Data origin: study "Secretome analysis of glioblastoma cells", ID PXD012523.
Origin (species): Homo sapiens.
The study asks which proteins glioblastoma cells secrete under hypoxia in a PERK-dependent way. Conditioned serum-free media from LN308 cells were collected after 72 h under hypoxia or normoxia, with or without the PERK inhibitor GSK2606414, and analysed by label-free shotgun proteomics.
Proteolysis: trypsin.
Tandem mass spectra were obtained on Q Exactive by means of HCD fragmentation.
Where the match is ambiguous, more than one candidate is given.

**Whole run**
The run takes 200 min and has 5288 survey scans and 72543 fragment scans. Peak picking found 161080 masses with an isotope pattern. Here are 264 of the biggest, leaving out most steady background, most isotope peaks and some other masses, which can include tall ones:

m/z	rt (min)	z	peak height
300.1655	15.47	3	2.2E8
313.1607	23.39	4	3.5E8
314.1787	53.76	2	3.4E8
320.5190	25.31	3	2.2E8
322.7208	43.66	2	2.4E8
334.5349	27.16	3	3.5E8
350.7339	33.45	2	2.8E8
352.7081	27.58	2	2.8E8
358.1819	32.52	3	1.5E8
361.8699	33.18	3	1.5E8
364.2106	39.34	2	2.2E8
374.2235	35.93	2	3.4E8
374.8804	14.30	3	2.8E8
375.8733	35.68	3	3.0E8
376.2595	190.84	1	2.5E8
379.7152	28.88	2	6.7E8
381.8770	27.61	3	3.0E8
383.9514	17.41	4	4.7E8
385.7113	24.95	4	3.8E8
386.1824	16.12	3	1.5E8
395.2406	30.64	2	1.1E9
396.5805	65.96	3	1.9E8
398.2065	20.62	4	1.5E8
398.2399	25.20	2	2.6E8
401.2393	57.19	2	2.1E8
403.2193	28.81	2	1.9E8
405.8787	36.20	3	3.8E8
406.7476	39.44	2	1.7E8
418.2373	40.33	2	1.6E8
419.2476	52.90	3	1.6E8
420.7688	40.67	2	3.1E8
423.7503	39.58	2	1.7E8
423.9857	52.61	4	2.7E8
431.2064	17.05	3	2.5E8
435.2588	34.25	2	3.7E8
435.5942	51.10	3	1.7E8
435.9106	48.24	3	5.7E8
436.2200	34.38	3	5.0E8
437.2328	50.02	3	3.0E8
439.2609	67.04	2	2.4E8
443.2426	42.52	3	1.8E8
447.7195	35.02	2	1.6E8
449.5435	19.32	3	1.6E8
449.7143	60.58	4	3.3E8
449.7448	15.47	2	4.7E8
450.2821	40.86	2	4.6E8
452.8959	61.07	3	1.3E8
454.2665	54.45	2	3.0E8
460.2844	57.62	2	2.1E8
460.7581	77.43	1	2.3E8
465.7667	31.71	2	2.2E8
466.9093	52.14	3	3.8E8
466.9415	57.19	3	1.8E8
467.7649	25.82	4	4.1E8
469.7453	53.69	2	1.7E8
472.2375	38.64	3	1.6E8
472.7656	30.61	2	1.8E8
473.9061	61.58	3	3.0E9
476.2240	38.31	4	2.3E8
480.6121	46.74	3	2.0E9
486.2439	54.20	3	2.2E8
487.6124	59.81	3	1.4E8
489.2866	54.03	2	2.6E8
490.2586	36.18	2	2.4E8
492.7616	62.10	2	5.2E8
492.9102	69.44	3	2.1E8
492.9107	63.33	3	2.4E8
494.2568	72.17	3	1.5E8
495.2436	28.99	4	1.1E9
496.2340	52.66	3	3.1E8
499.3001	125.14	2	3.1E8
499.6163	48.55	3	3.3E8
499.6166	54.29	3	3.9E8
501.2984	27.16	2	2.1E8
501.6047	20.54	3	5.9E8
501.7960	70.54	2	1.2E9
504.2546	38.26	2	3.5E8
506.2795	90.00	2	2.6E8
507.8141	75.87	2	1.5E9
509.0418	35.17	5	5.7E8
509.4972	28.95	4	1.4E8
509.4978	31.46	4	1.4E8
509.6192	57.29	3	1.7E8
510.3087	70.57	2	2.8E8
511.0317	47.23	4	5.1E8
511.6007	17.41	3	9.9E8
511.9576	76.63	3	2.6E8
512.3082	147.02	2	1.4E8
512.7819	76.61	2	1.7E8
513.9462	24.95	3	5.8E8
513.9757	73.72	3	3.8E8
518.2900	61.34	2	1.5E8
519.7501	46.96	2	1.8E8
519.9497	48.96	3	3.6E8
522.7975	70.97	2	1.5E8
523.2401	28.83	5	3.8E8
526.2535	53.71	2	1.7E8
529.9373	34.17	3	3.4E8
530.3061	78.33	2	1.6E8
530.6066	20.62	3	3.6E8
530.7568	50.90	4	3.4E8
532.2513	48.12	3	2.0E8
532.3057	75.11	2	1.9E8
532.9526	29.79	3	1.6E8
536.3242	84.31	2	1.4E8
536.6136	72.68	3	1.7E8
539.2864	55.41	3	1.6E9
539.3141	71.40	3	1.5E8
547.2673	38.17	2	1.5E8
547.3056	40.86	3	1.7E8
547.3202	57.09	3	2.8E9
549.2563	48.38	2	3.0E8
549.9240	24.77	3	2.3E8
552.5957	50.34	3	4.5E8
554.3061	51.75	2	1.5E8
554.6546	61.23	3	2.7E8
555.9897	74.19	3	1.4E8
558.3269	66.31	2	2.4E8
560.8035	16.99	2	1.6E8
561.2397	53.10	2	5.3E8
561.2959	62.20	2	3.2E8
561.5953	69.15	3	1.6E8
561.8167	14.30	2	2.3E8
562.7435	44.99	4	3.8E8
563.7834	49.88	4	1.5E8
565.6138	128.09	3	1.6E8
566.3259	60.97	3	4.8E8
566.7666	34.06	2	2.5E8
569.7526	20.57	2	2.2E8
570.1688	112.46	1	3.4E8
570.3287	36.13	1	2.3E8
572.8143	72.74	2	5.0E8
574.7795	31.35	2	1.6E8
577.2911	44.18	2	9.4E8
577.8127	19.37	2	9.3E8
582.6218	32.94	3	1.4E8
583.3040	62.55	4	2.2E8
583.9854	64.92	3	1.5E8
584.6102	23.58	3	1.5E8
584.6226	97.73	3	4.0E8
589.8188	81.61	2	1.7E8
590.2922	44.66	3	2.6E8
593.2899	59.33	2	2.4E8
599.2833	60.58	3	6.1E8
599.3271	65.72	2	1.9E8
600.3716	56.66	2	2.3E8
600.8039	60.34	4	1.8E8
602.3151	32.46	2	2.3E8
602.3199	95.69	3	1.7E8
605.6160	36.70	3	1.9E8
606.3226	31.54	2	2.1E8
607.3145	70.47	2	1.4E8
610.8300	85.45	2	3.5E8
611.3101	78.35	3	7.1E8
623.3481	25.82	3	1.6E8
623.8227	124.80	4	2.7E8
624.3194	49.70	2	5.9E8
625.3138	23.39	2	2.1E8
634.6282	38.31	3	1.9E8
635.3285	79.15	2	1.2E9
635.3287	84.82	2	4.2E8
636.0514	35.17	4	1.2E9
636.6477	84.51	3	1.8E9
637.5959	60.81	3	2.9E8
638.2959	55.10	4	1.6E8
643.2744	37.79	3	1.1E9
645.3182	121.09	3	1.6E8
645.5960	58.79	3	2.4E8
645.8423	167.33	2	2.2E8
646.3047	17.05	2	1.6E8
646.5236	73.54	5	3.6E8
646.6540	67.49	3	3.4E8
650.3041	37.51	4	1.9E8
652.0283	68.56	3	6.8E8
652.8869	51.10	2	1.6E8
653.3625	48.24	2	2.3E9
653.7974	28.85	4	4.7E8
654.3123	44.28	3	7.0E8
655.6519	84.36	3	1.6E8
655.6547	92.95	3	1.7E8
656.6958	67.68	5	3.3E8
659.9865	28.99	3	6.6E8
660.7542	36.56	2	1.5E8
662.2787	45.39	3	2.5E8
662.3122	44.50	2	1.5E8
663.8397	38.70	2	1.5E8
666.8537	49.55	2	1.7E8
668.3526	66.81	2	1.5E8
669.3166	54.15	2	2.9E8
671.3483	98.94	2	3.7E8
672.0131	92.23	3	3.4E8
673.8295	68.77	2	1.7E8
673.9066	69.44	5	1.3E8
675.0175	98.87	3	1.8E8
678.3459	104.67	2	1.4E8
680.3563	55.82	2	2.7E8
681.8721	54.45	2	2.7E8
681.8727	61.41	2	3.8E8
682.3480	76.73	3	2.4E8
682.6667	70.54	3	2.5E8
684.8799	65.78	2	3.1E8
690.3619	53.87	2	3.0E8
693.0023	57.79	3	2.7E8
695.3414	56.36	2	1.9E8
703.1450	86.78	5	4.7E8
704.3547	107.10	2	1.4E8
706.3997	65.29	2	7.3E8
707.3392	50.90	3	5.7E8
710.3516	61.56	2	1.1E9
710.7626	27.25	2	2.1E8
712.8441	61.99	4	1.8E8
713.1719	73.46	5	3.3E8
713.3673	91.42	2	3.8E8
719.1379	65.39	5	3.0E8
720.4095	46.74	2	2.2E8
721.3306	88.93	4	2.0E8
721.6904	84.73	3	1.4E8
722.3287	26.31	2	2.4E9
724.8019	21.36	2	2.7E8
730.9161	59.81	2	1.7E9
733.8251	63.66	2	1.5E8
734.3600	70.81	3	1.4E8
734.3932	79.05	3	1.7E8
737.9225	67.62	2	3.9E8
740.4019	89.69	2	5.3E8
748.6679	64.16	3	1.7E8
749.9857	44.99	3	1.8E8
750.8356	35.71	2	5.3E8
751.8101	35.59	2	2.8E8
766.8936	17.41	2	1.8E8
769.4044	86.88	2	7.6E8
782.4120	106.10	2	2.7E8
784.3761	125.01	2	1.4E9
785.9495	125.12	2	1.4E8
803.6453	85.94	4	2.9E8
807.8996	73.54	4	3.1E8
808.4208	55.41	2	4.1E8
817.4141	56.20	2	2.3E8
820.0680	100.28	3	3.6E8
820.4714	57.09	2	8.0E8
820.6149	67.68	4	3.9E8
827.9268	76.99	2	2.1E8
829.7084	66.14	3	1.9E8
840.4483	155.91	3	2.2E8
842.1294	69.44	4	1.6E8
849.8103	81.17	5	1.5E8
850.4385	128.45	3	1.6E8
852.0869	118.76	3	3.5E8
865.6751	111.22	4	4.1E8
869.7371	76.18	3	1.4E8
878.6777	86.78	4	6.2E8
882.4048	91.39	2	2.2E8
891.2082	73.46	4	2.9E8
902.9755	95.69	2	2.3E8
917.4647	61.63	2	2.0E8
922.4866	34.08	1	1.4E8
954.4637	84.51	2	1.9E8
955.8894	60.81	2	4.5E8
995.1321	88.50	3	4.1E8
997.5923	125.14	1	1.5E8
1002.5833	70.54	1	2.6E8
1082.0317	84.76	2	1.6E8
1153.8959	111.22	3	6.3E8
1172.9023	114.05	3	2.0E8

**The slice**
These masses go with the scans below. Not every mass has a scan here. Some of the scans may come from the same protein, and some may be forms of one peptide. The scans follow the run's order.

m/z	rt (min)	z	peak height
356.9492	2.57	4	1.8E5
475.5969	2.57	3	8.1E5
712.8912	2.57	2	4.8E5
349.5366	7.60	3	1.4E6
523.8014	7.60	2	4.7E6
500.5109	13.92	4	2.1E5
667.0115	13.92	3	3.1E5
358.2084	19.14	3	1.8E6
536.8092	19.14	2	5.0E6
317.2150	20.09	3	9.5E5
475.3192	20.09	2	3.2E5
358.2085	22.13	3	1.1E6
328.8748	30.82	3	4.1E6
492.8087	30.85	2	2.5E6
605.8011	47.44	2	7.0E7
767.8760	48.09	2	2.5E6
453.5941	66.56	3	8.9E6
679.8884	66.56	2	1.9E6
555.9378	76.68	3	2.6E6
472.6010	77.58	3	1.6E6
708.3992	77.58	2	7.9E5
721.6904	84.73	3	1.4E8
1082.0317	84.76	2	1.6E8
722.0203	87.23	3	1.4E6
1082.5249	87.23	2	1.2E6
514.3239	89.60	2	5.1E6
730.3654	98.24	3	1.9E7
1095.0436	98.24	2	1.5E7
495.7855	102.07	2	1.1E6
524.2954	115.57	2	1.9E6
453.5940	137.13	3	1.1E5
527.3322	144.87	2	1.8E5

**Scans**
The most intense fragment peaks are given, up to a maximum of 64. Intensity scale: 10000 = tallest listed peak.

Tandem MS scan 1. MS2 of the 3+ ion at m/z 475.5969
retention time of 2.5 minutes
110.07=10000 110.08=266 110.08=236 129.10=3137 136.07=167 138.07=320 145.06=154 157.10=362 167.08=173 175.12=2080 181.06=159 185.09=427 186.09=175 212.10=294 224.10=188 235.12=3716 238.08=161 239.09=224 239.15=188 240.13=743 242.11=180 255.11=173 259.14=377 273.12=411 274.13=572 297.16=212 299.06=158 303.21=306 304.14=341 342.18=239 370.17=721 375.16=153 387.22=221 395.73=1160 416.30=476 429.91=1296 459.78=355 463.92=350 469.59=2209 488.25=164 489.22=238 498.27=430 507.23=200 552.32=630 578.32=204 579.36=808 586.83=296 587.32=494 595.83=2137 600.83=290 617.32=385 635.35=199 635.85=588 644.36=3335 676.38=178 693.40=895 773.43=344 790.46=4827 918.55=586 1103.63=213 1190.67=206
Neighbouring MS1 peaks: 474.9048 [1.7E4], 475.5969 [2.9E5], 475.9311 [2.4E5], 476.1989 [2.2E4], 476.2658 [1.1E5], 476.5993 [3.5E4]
Top hit: HPSGQKPNYIKR
Reliability: high, 99%
Fragment annotation:
  110.07 Imm-H
  136.07 Imm-Y
  145.06 int. SG
  157.10 int. PS-CO
  167.08 int. PS-H2O
  175.12 y1
  185.09 int. PS
  186.09 int. GQ
  212.10 int. PN
  224.10 int. PSG-H2O
  235.12 b2
  242.11 int. PSG
  255.11 int. SGQ-H2O
  273.12 int. SGQ
  303.21 y2
  304.14 b3-H2O
  370.17 int. PSGQ
  375.16 int. PNY
  387.22 y6-NH3 2+
  395.73 y6 2+
  416.30 y3
  429.91 y11 3+
  459.78 y7 2+
  469.59 precursor-H2O 3+
  488.25 int. PNYI
  489.22 b5-H2O
  498.27 int. PSGQK
  507.23 b5
  552.32 y9 2+
  579.36 y4
  586.83 y10-H2O 2+
  587.32 y10-NH3 2+
  595.83 y10 2+
  617.32 b6-H2O
  635.85 y11-NH3 2+
  644.36 y11 2+
  676.38 y5-NH3
  693.40 y5
  773.43 y6-NH3
  790.46 y6
  918.55 y7
  1103.63 y9
  1190.67 y10

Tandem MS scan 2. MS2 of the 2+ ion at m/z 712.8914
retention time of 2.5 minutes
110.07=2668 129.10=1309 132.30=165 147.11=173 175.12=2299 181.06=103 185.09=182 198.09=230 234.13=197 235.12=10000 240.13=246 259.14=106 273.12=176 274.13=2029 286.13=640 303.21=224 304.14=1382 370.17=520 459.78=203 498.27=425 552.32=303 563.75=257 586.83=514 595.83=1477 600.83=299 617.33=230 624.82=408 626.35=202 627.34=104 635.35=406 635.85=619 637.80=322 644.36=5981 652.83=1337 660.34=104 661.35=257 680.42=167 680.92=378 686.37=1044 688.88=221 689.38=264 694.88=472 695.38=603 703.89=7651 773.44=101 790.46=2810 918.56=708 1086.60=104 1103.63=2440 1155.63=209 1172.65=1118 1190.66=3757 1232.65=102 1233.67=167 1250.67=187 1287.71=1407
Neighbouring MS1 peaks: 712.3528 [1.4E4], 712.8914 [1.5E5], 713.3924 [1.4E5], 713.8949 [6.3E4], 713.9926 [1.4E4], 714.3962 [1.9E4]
Same neutral mass as scan 1, in a different charge state and at about the same time. Shared peaks include scan 1's y6, y7, y7 2+, y9, y9 2+, y10, y10 2+ and y11 2+.
Top hit: HPSGQKPNYIKR
Reliability: high, 99%
Fragment annotation:
  110.07 Imm-H
  175.12 y1
  185.09 int. PS
  235.12 b2
  273.12 int. SGQ
  303.21 y2
  304.14 b3-H2O
  370.17 int. PSGQ
  459.78 y7 2+
  498.27 int. PSGQK
  552.32 y9 2+
  586.83 y10-H2O 2+
  595.83 y10 2+
  635.85 y11-NH3 2+
  644.36 y11 2+
  703.89 precursor-H2O 2+
  773.44 y6-NH3
  790.46 y6
  918.56 y7
  1086.60 y9-NH3
  1103.63 y9
  1172.65 y10-H2O
  1190.66 y10
  1232.65 b11-H2O
  1250.67 b11
  1287.71 y11

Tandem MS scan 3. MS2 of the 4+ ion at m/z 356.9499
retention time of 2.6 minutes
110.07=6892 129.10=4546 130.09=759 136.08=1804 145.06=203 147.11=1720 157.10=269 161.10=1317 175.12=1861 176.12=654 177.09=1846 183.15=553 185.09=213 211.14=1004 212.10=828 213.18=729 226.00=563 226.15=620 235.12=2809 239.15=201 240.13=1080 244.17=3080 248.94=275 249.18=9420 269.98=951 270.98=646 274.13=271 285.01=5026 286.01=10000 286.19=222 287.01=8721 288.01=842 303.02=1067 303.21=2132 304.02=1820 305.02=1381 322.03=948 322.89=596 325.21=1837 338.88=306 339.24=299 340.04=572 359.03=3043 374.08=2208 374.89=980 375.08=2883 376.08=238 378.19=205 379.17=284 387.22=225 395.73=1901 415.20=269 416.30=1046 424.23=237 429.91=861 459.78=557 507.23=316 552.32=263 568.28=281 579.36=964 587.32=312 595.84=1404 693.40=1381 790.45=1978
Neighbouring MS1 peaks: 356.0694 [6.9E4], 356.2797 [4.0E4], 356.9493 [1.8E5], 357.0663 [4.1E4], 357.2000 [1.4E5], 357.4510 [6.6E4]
Same neutral mass as scan 1, at another charge and at about the same time. The peaks in common include that scan's y4, y5, y6, y6 2+, y7 2+, y9 2+, y10 2+ and y11 3+.
Top hit: HPSGQKPNYIKR
Reliability: high, 99%
Fragment annotation:
  110.07 Imm-H
  136.08 Imm-Y
  175.12 y1
  235.12 b2
  286.19 y2-NH3
  303.21 y2
  379.17 b4
  387.22 y6-NH3 2+
  395.73 y6 2+
  415.20 b8-NH3 2+
  416.30 y3
  429.91 y11 3+
  459.78 y7 2+
  507.23 b5
  552.32 y9 2+
  579.36 y4
  587.32 y10-NH3 2+
  595.84 y10 2+
  693.40 y5
  790.45 y6

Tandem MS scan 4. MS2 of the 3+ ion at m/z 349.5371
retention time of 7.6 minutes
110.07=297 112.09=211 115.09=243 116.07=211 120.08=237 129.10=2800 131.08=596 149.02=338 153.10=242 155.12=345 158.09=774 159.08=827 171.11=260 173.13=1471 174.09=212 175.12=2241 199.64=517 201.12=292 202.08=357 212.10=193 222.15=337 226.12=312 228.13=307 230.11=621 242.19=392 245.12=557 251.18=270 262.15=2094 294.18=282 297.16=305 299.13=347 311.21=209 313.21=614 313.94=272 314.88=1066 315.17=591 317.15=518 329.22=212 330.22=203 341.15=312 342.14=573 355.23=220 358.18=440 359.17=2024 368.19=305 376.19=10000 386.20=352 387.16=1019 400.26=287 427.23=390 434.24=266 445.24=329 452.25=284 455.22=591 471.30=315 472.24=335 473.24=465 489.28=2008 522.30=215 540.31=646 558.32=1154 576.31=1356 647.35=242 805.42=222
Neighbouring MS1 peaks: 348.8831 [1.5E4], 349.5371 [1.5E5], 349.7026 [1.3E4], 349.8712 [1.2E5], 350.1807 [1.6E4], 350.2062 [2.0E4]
Top hit: LKSAASLNSR
Reliability: high, 98%
Fragment annotation:
  112.09 Imm-R-NH3
  131.08 int. SA-CO
  158.09 y1-NH3
  159.08 int. SA
  173.13 int. SL-CO
  174.09 int. NS-CO
  175.12 y1
  201.12 int. SL
  202.08 int. NS
  212.10 int. SAA-H2O
  228.13 int. LN
  230.11 int. SAA
  242.19 b2
  245.12 y2-NH3
  262.15 y2
  297.16 int. SLN-H2O
  311.21 b3-H2O
  315.17 int. SLN
  317.15 int. SAAS
  329.22 b3
  359.17 y3-NH3
  376.19 y3
  386.20 int. ASLN
  400.26 b4
  471.30 b5
  489.28 y4
  540.31 b6-H2O
  558.32 b6
  576.31 y5
  647.35 y6
  805.42 y8

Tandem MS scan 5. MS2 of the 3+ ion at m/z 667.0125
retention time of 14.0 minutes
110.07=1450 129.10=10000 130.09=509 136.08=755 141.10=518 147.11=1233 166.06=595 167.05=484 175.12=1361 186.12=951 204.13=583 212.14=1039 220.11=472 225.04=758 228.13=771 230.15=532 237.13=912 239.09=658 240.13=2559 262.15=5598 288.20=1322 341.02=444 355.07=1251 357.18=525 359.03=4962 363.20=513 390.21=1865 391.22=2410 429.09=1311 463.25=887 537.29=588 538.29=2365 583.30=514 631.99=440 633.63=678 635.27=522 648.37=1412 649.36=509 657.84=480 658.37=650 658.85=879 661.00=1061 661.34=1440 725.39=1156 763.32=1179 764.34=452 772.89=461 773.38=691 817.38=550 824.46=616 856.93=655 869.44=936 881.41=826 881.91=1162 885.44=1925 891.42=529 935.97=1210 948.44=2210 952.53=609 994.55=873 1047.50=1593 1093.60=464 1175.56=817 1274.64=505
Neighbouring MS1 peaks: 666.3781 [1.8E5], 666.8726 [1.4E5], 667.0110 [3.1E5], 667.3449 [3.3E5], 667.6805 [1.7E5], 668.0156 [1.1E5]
Top hit: KTGPAAAQVQVGKQEEDSR
Reliability: high, 99%
Fragment annotation:
  175.12 y1
  212.14 b2-H2O
  228.13 b5 2+
  230.15 b2
  240.13 int. PAA
  262.15 y2
  363.20 b8 2+
  635.27 y5
  661.34 precursor-NH3 3+
  725.39 b8
  763.32 y6
  772.89 y14 2+
  824.46 b9
  856.93 y16 2+
  869.44 b17 2+
  885.44 y17 2+
  891.42 y7
  935.97 y18 2+
  948.44 y8
  952.53 b10
  1047.50 y9
  1175.56 y10
  1274.64 y11

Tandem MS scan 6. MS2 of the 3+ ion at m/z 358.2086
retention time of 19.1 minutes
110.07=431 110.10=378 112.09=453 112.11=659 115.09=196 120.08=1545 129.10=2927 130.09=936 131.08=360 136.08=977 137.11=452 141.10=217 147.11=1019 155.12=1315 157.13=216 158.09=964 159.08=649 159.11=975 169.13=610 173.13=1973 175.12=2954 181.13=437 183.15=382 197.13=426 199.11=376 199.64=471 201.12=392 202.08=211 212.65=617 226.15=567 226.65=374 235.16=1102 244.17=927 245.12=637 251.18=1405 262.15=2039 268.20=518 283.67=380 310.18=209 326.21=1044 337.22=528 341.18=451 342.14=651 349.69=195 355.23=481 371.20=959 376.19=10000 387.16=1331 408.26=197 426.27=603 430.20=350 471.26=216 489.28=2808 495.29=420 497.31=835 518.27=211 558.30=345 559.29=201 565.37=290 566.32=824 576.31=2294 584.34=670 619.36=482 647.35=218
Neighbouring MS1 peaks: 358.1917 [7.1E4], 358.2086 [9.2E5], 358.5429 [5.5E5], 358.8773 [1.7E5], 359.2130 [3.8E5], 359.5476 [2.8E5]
Against scan 4, this peptide measures about 26.01 Da heavier. Shared peaks include scan 4's y1, y2, y3, y4, y5 and y6. Shifted by that mass: scan 4's b2 to 268.20, b3 to 355.23, b4 to 426.27, b6 to 584.34.
Top hit: (+26)-LKSAASLNSR
Reliability: fairly high, 85%
Alternative assignments: something unlisted, very low, 15%
Fragment annotation:
  112.09 Imm-R-NH3
  112.11 a1
  131.08 int. SA-CO
  158.09 y1-NH3
  159.08 int. SA
  173.13 int. SL-CO
  175.12 y1
  201.12 int. SL
  202.08 int. NS
  245.12 y2-NH3
  251.18 b2-NH3
  262.15 y2
  268.20 b2
  283.67 b6-H2O 2+
  337.22 b3-H2O
  355.23 b3
  376.19 y3
  408.26 b4-H2O
  426.27 b4
  489.28 y4
  558.30 y5-H2O
  559.29 y5-NH3
  566.32 b6-H2O
  576.31 y5
  584.34 b6
  647.35 y6

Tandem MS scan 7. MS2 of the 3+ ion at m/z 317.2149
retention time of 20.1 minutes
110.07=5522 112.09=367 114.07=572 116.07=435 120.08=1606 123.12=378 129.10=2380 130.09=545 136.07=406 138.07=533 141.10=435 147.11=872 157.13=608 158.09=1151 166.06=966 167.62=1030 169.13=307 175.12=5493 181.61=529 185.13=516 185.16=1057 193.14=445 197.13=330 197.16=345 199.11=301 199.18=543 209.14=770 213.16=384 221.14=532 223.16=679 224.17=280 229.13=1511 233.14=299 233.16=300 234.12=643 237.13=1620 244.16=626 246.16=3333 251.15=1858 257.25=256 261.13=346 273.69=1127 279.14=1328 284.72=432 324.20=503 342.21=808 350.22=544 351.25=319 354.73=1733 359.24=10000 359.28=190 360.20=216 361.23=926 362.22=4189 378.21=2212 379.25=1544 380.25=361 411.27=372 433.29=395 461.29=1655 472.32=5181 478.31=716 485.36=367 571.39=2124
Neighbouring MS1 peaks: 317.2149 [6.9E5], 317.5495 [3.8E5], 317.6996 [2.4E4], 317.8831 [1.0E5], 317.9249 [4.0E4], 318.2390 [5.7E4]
Top hit: KIHVILAR
Reliability: high, 99%
Fragment annotation:
  110.07 Imm-H
  112.09 Imm-R-NH3
  157.13 int. LA-CO
  158.09 y1-NH3
  175.12 y1
  181.61 b3-NH3 2+
  185.13 int. LA
  185.16 int. VI-CO
  209.14 int. HV-CO
  213.16 int. VI
  223.16 int. IH-CO
  224.17 b2-H2O
  229.13 y2-NH3
  237.13 int. HV
  246.16 y2
  251.15 int. IH
  342.21 y3-NH3
  350.22 int. IHV
  351.25 a3
  354.73 y6 2+
  359.24 y3
  361.23 b3-H2O
  362.22 b3-NH3
  379.25 b3
  411.27 y7 2+
  461.29 b4-NH3
  472.32 y4
  478.31 b4
  571.39 y5

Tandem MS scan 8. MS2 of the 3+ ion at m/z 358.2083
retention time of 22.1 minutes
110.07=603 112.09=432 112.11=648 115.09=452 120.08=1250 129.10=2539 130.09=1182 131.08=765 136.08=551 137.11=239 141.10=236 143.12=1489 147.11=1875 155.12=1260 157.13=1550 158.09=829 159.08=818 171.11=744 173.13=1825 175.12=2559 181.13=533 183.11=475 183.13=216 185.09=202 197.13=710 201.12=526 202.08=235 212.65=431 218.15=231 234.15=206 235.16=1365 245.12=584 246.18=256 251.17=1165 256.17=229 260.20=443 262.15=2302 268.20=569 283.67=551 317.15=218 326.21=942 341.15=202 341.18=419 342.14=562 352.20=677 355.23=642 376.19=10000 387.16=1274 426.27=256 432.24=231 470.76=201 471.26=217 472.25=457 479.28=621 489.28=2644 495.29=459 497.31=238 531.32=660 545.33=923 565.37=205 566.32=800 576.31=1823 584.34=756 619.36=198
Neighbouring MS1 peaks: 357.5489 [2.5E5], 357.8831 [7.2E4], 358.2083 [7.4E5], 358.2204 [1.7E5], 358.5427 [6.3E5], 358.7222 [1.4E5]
Same precursor as scan 6, but 3 min later. The peaks in common include that scan's b3, b4, b6, y1, y2, y3, y4 and y5.
Top hit: (+26)-LKSAASLNSR
Reliability: medium, 80%
Alternative assignments: something unlisted, very low, 20%
Fragment annotation:
  112.09 Imm-R-NH3
  112.11 a1
  131.08 int. SA-CO
  158.09 y1-NH3
  159.08 int. SA
  173.13 int. SL-CO
  175.12 y1
  183.11 int. SL-H2O
  201.12 int. SL
  202.08 int. NS
  245.12 y2-NH3
  251.17 b2-NH3
  262.15 y2
  268.20 b2
  283.67 b6-H2O 2+
  317.15 int. SAAS
  352.20 precursor-H2O 3+
  355.23 b3
  376.19 y3
  426.27 b4
  472.25 y4-NH3
  489.28 y4
  497.31 b5
  566.32 b6-H2O
  576.31 y5
  584.34 b6

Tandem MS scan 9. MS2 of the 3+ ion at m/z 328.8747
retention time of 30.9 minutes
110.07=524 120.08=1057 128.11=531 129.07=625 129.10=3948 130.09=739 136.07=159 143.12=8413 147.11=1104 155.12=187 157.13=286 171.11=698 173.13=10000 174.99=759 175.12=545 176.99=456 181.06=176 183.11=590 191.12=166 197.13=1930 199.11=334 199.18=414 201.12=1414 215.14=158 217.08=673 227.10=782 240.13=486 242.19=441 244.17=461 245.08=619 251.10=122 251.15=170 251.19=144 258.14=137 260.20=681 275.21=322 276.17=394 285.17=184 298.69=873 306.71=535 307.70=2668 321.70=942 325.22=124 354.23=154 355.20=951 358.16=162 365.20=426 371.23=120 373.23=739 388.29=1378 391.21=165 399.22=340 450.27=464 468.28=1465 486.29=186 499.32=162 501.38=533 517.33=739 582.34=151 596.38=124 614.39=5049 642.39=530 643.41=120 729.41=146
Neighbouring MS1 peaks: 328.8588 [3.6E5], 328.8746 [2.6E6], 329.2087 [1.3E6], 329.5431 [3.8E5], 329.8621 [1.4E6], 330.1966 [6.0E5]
Top hit: GITVPEKLK
Reliability: high, 99%
Fragment annotation:
  129.10 y1-H2O
  130.09 y1-NH3
  143.12 a2
  147.11 y1
  171.11 b2
  173.13 int. TV-CO
  183.11 int. TV-H2O
  197.13 int. VP
  199.11 int. PE-CO
  201.12 int. TV
  215.14 int. IT
  227.10 int. PE
  240.13 int. EK-H2O
  242.19 y2-H2O
  244.17 a3
  258.14 int. EK
  260.20 y2
  298.69 y5-H2O 2+
  307.70 y5 2+
  355.20 int. PEK
  371.23 b4
  388.29 y3
  450.27 b5-H2O
  468.28 b5
  499.32 y4-H2O
  517.33 y4
  614.39 y5

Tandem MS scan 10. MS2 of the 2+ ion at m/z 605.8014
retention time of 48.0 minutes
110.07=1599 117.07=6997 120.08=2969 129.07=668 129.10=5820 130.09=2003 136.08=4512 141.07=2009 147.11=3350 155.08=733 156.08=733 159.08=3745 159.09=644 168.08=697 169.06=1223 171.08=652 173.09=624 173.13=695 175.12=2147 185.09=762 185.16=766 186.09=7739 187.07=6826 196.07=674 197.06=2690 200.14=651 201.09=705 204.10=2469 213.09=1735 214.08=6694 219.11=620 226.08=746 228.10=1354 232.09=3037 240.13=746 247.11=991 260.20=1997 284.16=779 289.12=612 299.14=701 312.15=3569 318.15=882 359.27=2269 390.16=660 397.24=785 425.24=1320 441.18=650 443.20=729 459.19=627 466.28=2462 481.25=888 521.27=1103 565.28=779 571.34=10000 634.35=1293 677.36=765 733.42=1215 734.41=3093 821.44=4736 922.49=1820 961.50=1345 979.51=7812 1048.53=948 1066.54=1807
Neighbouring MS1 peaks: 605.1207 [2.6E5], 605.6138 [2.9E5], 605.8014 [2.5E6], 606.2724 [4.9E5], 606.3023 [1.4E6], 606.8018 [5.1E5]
Top hit: (cam)-SSGTSYPDVLK
Reliability: medium, 80%
Alternative assignments: something unlisted, very low, 20%
Fragment annotation:
  117.07 a1
  129.10 y1-H2O
  130.09 y1-NH3
  136.08 Imm-Y
  141.07 int. GT-H2O
  147.11 y1
  159.08 int. GT
  185.09 int. PD-CO
  204.10 a2
  213.09 int. PD
  214.08 b2-H2O
  232.09 b2
  260.20 y2
  289.12 b3
  312.15 int. PDV
  359.27 y3
  390.16 b4
  425.24 int. PDVL
  459.19 b5-H2O
  481.25 y9-H2O 2+
  571.34 y5
  734.41 y6
  821.44 y7
  922.49 y8
  961.50 y9-H2O
  979.51 y9
  1048.53 y10-H2O
  1066.54 y10

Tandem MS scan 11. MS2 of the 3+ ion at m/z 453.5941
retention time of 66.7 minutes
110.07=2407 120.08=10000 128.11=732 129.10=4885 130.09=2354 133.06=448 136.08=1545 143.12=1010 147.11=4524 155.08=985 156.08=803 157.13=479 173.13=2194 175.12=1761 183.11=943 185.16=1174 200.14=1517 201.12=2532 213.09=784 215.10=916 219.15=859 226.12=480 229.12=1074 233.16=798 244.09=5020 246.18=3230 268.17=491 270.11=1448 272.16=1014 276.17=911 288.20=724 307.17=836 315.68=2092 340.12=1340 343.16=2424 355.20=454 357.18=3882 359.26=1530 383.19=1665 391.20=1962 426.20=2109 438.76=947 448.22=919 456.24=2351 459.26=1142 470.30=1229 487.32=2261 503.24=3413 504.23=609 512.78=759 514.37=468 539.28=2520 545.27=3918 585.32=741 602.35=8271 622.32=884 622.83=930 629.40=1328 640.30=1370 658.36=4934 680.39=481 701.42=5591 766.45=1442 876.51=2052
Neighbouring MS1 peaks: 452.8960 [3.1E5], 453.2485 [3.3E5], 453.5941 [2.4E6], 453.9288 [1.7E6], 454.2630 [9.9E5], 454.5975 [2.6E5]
Top hit: FKDPGLVDQLVK
Reliability: high, 99%
Fragment annotation:
  120.08 Imm-F
  129.10 y1-H2O
  130.09 y1-NH3
  147.11 y1
  155.08 int. PG
  213.09 int. DP
  215.10 int. VD
  244.09 int. DQ
  246.18 y2
  268.17 int. PGL
  270.11 int. DPG
  276.17 b2
  343.16 int. VDQ
  357.18 int. DQL
  359.26 y3
  383.19 int. DPGL
  391.20 b3
  456.24 int. LVDQ
  470.30 y4-NH3
  487.32 y4
  545.27 b5
  602.35 y5
  658.36 b6
  701.42 y6

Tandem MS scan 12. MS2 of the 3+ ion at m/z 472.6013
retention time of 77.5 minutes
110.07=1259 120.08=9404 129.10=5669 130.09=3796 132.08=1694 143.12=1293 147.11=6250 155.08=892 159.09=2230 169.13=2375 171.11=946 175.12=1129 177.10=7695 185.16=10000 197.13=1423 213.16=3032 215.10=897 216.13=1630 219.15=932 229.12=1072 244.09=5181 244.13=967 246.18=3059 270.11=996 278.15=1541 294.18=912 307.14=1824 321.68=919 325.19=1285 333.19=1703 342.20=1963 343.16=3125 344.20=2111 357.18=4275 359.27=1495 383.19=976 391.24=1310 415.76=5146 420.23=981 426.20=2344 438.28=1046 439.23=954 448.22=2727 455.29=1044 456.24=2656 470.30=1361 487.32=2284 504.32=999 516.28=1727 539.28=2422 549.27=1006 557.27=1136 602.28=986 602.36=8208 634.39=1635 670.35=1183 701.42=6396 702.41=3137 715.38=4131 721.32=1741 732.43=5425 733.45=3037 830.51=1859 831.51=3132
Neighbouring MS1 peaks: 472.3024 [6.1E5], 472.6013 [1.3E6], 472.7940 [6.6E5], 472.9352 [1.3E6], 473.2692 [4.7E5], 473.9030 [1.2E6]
Compared with scan 11, this peptide measures about 57.02 Da heavier. Recurring here: scan 11's y1, y2, y3, y4 and y6. Shifted by that mass: scan 11's b2 to 333.19, b3 to 448.22, b6 to 715.38.
Top hit: (cam)-FKDPGLVDQLVK
Reliability: low, 60%
Alternative assignments: FK(cam)DPGLVDQLVK, very low, 15%; something unlisted, very low, 25%
These differ only in where the modification sits.
Fragment annotation (top candidate):
  120.08 Imm-F
  129.10 y1-H2O
  130.09 y1-NH3
  147.11 y1
  177.10 a1
  246.18 y2
  270.11 int. DPG
  333.19 b2
  343.16 int. VDQ
  357.18 int. DQL
  359.27 y3
  383.19 int. DPGL
  420.23 a3
  448.22 b3
  456.24 int. LVDQ
  470.30 y4-NH3
  487.32 y4
  701.42 y6
  715.38 b6

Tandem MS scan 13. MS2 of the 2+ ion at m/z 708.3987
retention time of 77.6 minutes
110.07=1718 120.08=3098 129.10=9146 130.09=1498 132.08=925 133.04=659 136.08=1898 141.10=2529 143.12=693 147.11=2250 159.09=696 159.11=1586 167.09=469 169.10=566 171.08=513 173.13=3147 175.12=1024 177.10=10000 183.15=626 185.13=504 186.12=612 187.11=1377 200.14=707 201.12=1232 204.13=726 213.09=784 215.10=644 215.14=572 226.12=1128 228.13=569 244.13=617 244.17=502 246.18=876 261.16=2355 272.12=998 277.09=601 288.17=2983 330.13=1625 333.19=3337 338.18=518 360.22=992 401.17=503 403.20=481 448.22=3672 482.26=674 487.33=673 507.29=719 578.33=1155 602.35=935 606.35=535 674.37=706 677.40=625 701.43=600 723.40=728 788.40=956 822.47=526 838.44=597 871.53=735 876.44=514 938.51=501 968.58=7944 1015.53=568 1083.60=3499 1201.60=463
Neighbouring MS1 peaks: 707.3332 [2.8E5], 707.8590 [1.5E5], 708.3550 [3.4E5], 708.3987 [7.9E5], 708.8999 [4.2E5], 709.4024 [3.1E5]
Against scan 11, the neutral mass is about 57.02 Da heavier. Recurring here: that scan's y1, y2, y4 and y5. Moved by the same mass: that scan's b2 to 333.19, b3 to 448.22.
Top hit: (cam)-FKDPGLVDQLVK
Reliability: fairly high, 90%
Fragment annotation:
  120.08 Imm-F
  129.10 y1-H2O
  130.09 y1-NH3
  147.11 y1
  177.10 a1
  187.11 int. VD-CO
  213.09 int. DP
  215.10 int. VD
  244.13 int. KD
  246.18 y2
  333.19 b2
  448.22 b3
  482.26 int. PGLVD
  487.33 y4
  602.35 y5
  606.35 y11 2+
  871.53 y8
  968.58 y9
  1083.60 y10

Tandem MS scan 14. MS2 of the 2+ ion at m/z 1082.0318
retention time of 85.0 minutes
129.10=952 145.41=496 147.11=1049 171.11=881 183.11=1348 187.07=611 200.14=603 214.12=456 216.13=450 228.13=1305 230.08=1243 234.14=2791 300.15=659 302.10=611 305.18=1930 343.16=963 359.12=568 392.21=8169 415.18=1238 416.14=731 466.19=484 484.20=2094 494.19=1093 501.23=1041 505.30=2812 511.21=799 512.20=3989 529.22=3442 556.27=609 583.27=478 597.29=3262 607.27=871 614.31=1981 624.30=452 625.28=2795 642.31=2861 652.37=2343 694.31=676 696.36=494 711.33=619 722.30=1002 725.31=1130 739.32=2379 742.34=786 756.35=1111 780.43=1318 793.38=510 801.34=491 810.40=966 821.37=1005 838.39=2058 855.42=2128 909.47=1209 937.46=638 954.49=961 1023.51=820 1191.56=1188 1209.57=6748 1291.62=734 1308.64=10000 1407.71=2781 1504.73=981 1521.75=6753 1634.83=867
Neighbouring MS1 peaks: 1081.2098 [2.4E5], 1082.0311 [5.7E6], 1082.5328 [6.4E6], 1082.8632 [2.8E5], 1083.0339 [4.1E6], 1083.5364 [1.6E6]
Top hit: LGEDNINVVEGNEQFISASK
Reliability: high, 99%
Fragment annotation:
  129.10 y1-H2O
  147.11 y1
  171.11 b2
  187.07 int. GE
  200.14 int. NI-CO
  214.12 int. NV
  216.13 y2-H2O
  228.13 int. NI
  230.08 int. DN
  234.14 y2
  300.15 b3
  302.10 int. GED
  305.18 y3
  343.16 int. DNI
  359.12 int. EDN
  392.21 y4
  415.18 b4
  416.14 int. GEDN
  501.23 a5
  505.30 y5
  511.21 b5-H2O
  512.20 b5-NH3
  529.22 b5
  614.31 a6
  624.30 b6-H2O
  625.28 b6-NH3
  642.31 b6
  652.37 y6
  739.32 b7-NH3
  756.35 b7
  780.43 y7
  838.39 b8-NH3
  855.42 b8
  909.47 y8
  937.46 b9-NH3
  954.49 b9
  1023.51 y9
  1191.56 y11-H2O
  1209.57 y11
  1291.62 y12-NH3
  1308.64 y12
  1407.71 y13
  1504.73 y14-NH3
  1521.75 y14
  1634.83 y15

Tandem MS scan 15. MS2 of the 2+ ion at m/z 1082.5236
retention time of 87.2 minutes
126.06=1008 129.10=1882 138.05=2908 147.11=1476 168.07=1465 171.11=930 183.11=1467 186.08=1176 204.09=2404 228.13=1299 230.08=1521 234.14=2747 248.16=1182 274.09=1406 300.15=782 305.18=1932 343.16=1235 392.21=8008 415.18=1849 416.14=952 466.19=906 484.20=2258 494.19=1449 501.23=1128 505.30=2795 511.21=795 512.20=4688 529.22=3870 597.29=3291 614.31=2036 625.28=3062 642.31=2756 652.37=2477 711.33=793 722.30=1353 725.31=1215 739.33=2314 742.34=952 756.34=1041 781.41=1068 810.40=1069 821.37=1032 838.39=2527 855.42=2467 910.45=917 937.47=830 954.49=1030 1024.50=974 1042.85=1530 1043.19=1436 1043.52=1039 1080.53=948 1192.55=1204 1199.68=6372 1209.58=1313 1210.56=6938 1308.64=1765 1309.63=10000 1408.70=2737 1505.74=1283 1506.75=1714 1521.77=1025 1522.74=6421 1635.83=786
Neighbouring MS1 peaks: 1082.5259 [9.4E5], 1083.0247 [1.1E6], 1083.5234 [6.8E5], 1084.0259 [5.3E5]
Relative to scan 14, the neutral mass is about 0.98 Da heavier. Shared peaks include that scan's b8, b9, y1, y2, y3, y4, y5 and y6. Moved by the same mass: scan 14's y7 to 781.41, y8 to 910.45, y9 to 1024.50, y11 to 1210.56, y12 to 1309.63.
Top hit: LGEDNINVVEGNEQ(deam)FISASK
Reliability: high, 98%
Fragment annotation:
  129.10 y1-H2O
  147.11 y1
  171.11 b2
  228.13 int. NI
  230.08 int. DN
  234.14 y2
  300.15 b3
  305.18 y3
  343.16 int. DNI
  392.21 y4
  415.18 b4
  416.14 int. GEDN
  501.23 a5
  505.30 y5
  512.20 b5-NH3
  529.22 b5
  614.31 a6
  625.28 b6-NH3
  642.31 b6
  652.37 y6
  739.33 b7-NH3
  781.41 y7
  838.39 b8-NH3
  855.42 b8
  910.45 y8
  937.47 b9-NH3
  954.49 b9
  1024.50 y9
  1192.55 y11-H2O
  1210.56 y11
  1309.63 y12
  1408.70 y13
  1522.74 y14
  1635.83 y15

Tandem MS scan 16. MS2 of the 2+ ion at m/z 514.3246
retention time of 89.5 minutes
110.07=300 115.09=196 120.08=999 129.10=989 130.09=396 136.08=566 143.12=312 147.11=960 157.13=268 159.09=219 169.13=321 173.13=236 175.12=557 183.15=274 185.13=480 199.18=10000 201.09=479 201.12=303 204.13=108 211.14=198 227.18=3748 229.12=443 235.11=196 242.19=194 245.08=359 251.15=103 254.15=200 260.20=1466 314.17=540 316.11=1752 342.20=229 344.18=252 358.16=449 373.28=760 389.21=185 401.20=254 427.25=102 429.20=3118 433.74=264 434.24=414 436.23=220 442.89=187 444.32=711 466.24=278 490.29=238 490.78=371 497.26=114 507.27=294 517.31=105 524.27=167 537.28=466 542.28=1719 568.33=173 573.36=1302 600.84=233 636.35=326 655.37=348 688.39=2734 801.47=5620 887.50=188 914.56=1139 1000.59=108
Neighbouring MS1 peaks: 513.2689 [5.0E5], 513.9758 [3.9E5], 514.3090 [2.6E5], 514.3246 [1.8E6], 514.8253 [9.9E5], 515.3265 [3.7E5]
Top hit: LLIDEAILK
Reliability: high, 99%
Fragment annotation:
  129.10 y1-H2O
  130.09 y1-NH3
  147.11 y1
  157.13 int. AI-CO
  185.13 int. AI
  199.18 a2
  201.09 int. EA
  201.12 int. ID-CO
  227.18 b2
  229.12 int. ID
  242.19 y2-H2O
  245.08 int. DE
  260.20 y2
  314.17 int. EAI
  316.11 int. DEA
  342.20 int. LID
  358.16 int. IDE
  373.28 y3
  427.25 int. EAIL
  429.20 int. IDEA
  444.32 y4
  573.36 y5
  655.37 b6
  688.39 y6
  801.47 y7
  914.56 y8

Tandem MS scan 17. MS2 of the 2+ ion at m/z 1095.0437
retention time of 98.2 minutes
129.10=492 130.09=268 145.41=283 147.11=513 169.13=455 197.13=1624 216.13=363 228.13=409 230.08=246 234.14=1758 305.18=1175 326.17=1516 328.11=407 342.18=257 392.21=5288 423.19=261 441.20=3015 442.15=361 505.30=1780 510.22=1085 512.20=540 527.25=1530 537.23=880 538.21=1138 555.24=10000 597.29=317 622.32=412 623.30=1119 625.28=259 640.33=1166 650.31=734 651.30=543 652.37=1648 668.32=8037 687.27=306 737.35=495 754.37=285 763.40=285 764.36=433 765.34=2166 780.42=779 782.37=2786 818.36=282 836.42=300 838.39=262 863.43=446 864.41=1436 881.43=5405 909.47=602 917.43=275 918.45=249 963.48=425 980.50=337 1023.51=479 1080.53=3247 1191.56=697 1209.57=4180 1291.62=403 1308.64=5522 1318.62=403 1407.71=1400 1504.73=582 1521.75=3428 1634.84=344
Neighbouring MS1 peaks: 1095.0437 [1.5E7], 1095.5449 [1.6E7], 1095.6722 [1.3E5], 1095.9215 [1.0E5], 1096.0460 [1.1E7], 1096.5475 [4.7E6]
Top hit: none found

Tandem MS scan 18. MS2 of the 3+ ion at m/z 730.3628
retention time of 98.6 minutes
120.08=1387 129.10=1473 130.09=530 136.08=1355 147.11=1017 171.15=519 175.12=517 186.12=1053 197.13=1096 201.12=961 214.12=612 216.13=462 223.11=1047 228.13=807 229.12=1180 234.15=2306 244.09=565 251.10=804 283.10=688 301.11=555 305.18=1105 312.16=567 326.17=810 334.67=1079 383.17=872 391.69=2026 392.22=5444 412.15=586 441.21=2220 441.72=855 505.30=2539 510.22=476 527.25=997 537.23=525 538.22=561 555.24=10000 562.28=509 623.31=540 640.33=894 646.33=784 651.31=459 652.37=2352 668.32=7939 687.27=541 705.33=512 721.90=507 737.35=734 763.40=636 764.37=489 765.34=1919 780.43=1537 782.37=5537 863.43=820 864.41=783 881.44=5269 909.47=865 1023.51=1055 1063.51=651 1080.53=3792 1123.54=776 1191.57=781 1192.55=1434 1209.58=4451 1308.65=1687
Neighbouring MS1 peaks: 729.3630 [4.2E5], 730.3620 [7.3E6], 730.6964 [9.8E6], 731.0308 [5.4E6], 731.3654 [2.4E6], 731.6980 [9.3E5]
Top hit: unknown

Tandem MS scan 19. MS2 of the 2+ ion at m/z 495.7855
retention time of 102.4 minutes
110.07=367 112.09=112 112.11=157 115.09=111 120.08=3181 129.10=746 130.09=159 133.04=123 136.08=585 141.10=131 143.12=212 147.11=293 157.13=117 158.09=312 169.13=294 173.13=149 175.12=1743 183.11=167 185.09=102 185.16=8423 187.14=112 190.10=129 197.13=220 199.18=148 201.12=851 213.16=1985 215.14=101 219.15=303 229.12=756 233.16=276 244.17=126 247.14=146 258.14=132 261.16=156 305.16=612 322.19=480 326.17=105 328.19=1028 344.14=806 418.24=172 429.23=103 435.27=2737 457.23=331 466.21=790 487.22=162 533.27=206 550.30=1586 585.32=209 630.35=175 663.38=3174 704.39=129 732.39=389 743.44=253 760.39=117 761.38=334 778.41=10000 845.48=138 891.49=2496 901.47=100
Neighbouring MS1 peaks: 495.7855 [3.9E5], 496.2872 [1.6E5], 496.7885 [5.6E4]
Top hit: VLDLDLFR
Reliability: high, 99%
Fragment annotation:
  112.09 Imm-R-NH3
  120.08 Imm-F
  158.09 y1-NH3
  175.12 y1
  185.16 a2
  201.12 int. LD-CO
  213.16 b2
  229.12 int. LD
  233.16 int. LF-CO
  261.16 int. LF
  305.16 y2-NH3
  322.19 y2
  328.19 b3
  344.14 int. DLD
  418.24 y3-NH3
  435.27 y3
  457.23 int. LDLD
  533.27 y4-NH3
  550.30 y4
  663.38 y5
  760.39 y6-H2O
  761.38 y6-NH3
  778.41 y6
  891.49 y7

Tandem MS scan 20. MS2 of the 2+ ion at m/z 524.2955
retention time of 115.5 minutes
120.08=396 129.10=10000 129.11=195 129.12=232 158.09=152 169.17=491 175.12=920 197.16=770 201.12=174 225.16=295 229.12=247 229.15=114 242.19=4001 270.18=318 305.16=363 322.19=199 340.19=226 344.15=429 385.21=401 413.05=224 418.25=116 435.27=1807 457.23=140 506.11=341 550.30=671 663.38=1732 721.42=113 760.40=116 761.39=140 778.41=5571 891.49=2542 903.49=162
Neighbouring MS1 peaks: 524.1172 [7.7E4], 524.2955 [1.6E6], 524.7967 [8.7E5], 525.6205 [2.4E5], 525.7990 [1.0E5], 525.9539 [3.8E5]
Relative to scan 19, this peptide measures about 57.02 Da heavier. Recurring here: that scan's y1, y2, y3, y4, y5, y6 and y7. Shifted by that mass: that scan's b2 to 270.18, b3 to 385.21.
Top hit: (cam)-VLDLDLFR
Reliability: fairly high, 85%
Alternative assignments: something unlisted, very low, 15%
Fragment annotation:
  120.08 Imm-F
  129.10 a1
  158.09 y1-NH3
  175.12 y1
  201.12 int. LD-CO
  229.12 int. LD
  242.19 a2
  270.18 b2
  305.16 y2-NH3
  322.19 y2
  344.15 int. DLD
  385.21 b3
  418.25 y3-NH3
  435.27 y3
  457.23 int. LDLD
  550.30 y4
  663.38 y5
  760.40 y6-H2O
  778.41 y6
  891.49 y7

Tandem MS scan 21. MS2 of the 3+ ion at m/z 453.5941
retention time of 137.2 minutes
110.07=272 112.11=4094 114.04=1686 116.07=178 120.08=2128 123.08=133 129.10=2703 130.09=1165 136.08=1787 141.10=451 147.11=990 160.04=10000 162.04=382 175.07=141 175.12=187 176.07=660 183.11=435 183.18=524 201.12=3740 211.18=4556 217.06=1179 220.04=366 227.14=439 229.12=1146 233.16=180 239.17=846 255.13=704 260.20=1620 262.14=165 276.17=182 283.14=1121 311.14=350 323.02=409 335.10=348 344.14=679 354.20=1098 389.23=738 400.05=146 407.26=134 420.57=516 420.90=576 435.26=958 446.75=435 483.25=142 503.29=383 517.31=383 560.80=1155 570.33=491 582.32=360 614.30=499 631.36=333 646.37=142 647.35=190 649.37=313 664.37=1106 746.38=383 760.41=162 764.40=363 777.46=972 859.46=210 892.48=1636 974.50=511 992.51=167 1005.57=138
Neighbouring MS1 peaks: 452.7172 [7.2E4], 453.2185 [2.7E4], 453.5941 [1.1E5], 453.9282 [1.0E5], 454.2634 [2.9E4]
Top hit: (+26)-VLDLDLFRVDK
Reliability: fairly high, 85%
Alternative assignments: something unlisted, very low, 15%
Fragment annotation:
  120.08 Imm-F
  129.10 y1-H2O
  130.09 y1-NH3
  147.11 y1
  211.18 a2
  239.17 b2
  262.14 y2
  344.14 int. DLD
  354.20 b3
  389.23 y6 2+
  446.75 y7 2+
  503.29 y8 2+
  517.31 y4
  560.80 y9 2+
  646.37 y5-H2O
  647.35 y5-NH3
  664.37 y5
  777.46 y6
  892.48 y7
  1005.57 y8

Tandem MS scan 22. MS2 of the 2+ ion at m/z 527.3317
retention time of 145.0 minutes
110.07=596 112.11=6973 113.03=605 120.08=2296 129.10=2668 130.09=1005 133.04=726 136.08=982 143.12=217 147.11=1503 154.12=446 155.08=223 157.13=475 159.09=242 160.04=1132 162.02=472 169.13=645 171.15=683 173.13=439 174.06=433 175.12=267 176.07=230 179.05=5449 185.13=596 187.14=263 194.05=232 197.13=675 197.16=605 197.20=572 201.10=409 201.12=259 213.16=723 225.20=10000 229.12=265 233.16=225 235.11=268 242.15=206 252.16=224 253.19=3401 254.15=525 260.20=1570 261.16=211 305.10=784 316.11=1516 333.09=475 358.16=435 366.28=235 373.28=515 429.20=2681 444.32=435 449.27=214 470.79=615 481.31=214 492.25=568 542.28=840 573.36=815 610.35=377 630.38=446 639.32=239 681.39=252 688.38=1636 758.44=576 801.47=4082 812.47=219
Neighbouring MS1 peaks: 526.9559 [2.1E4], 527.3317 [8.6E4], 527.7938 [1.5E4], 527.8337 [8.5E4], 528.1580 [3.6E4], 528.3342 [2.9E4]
Relative to scan 16, this peptide measures about 26.01 Da heavier. Shared peaks include scan 16's y1, y2, y3, y4, y5, y6 and y7. Shifted by that mass: scan 16's b2 to 253.19, b6 to 681.39.
Top hit: (+26)-LLIDEAILK
Reliability: medium, 75%
Alternative assignments: something unlisted, very low, 25%
Fragment annotation:
  112.11 a1
  129.10 y1-H2O
  130.09 y1-NH3
  147.11 y1
  157.13 int. AI-CO
  185.13 int. AI
  201.12 int. ID-CO
  225.20 a2
  229.12 int. ID
  253.19 b2
  260.20 y2
  316.11 int. DEA
  358.16 int. IDE
  366.28 b3
  373.28 y3
  429.20 int. IDEA
  444.32 y4
  449.27 y8-NH3 2+
  573.36 y5
  610.35 b5
  681.39 b6
  688.38 y6
  801.47 y7

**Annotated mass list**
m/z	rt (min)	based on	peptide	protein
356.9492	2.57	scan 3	HPSGQKPNYIKR	SEC13
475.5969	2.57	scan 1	HPSGQKPNYIKR	SEC13
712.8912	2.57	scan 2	HPSGQKPNYIKR	SEC13
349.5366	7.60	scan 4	LKSAASLNSR	PRSS1 of Bos taurus, a contaminant
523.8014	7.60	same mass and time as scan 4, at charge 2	LKSAASLNSR	PRSS1 of Bos taurus, a contaminant
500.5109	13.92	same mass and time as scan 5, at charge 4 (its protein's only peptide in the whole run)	KTGPAAAQVQVGKQEEDSR	TCOF1 (rests on one peptide)
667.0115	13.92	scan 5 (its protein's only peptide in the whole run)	KTGPAAAQVQVGKQEEDSR	TCOF1 (rests on one peptide)
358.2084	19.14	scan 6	(+26)-LKSAASLNSR	PRSS1 of Bos taurus, a contaminant
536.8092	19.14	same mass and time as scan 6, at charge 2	(+26)-LKSAASLNSR	PRSS1 of Bos taurus, a contaminant
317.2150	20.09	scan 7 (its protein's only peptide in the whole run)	KIHVILAR	PCTP (rests on one peptide)
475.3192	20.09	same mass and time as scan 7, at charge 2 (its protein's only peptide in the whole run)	KIHVILAR	PCTP (rests on one peptide)
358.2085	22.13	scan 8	(+26)-LKSAASLNSR (uncertain)	PRSS1 of Bos taurus, a contaminant, if the peptide is right
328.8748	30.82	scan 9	GITVPEKLK	SARS1
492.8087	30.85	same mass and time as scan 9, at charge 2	GITVPEKLK	SARS1
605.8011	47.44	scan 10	(cam)-SSGTSYPDVLK (uncertain)	PRSS1 of Bos taurus, a contaminant, if the peptide is right
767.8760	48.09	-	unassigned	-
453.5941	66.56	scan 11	FKDPGLVDQLVK	SARS1
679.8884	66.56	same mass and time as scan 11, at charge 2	FKDPGLVDQLVK	SARS1
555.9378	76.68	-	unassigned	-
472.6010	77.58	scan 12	(cam)-FKDPGLVDQLVK (uncertain)	SARS1, if the peptide is right
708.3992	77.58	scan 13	(cam)-FKDPGLVDQLVK	SARS1
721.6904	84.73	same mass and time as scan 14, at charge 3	LGEDNINVVEGNEQFISASK	PRSS1 of Bos taurus, a contaminant
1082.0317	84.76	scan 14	LGEDNINVVEGNEQFISASK	PRSS1 of Bos taurus, a contaminant
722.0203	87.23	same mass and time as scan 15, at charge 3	LGEDNINVVEGNEQ(deam)FISASK	PRSS1 of Bos taurus, a contaminant
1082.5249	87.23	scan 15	LGEDNINVVEGNEQ(deam)FISASK	PRSS1 of Bos taurus, a contaminant
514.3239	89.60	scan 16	LLIDEAILK	SARS1
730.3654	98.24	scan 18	unassigned	-
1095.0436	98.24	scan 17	unassigned	-
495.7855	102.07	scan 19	VLDLDLFR	SARS1
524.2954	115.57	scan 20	(cam)-VLDLDLFR	SARS1
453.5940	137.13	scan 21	(+26)-VLDLDLFRVDK	SARS1
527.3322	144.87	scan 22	(+26)-LLIDEAILK (uncertain)	SARS1, if the peptide is right

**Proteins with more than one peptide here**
- Scans 4, 6, 14 and 15: 2 peptides of Serine protease 1 (PRSS1, P00760, Bos taurus), a common contaminant. These scans cover residues 73-92 and 113-122 of its 246 residues. Scans 8 and 10 may belong here too.
- Scans 9, 11, 13, 16, 19, 20 and 21: 5 peptides of Serine--tRNA ligase, cytoplasmic (SARS1, P49591). These scans cover residues 2-12, 27-38, 108-116 and 449-457 of its 514 residues. Scans 12 and 22 may belong here too.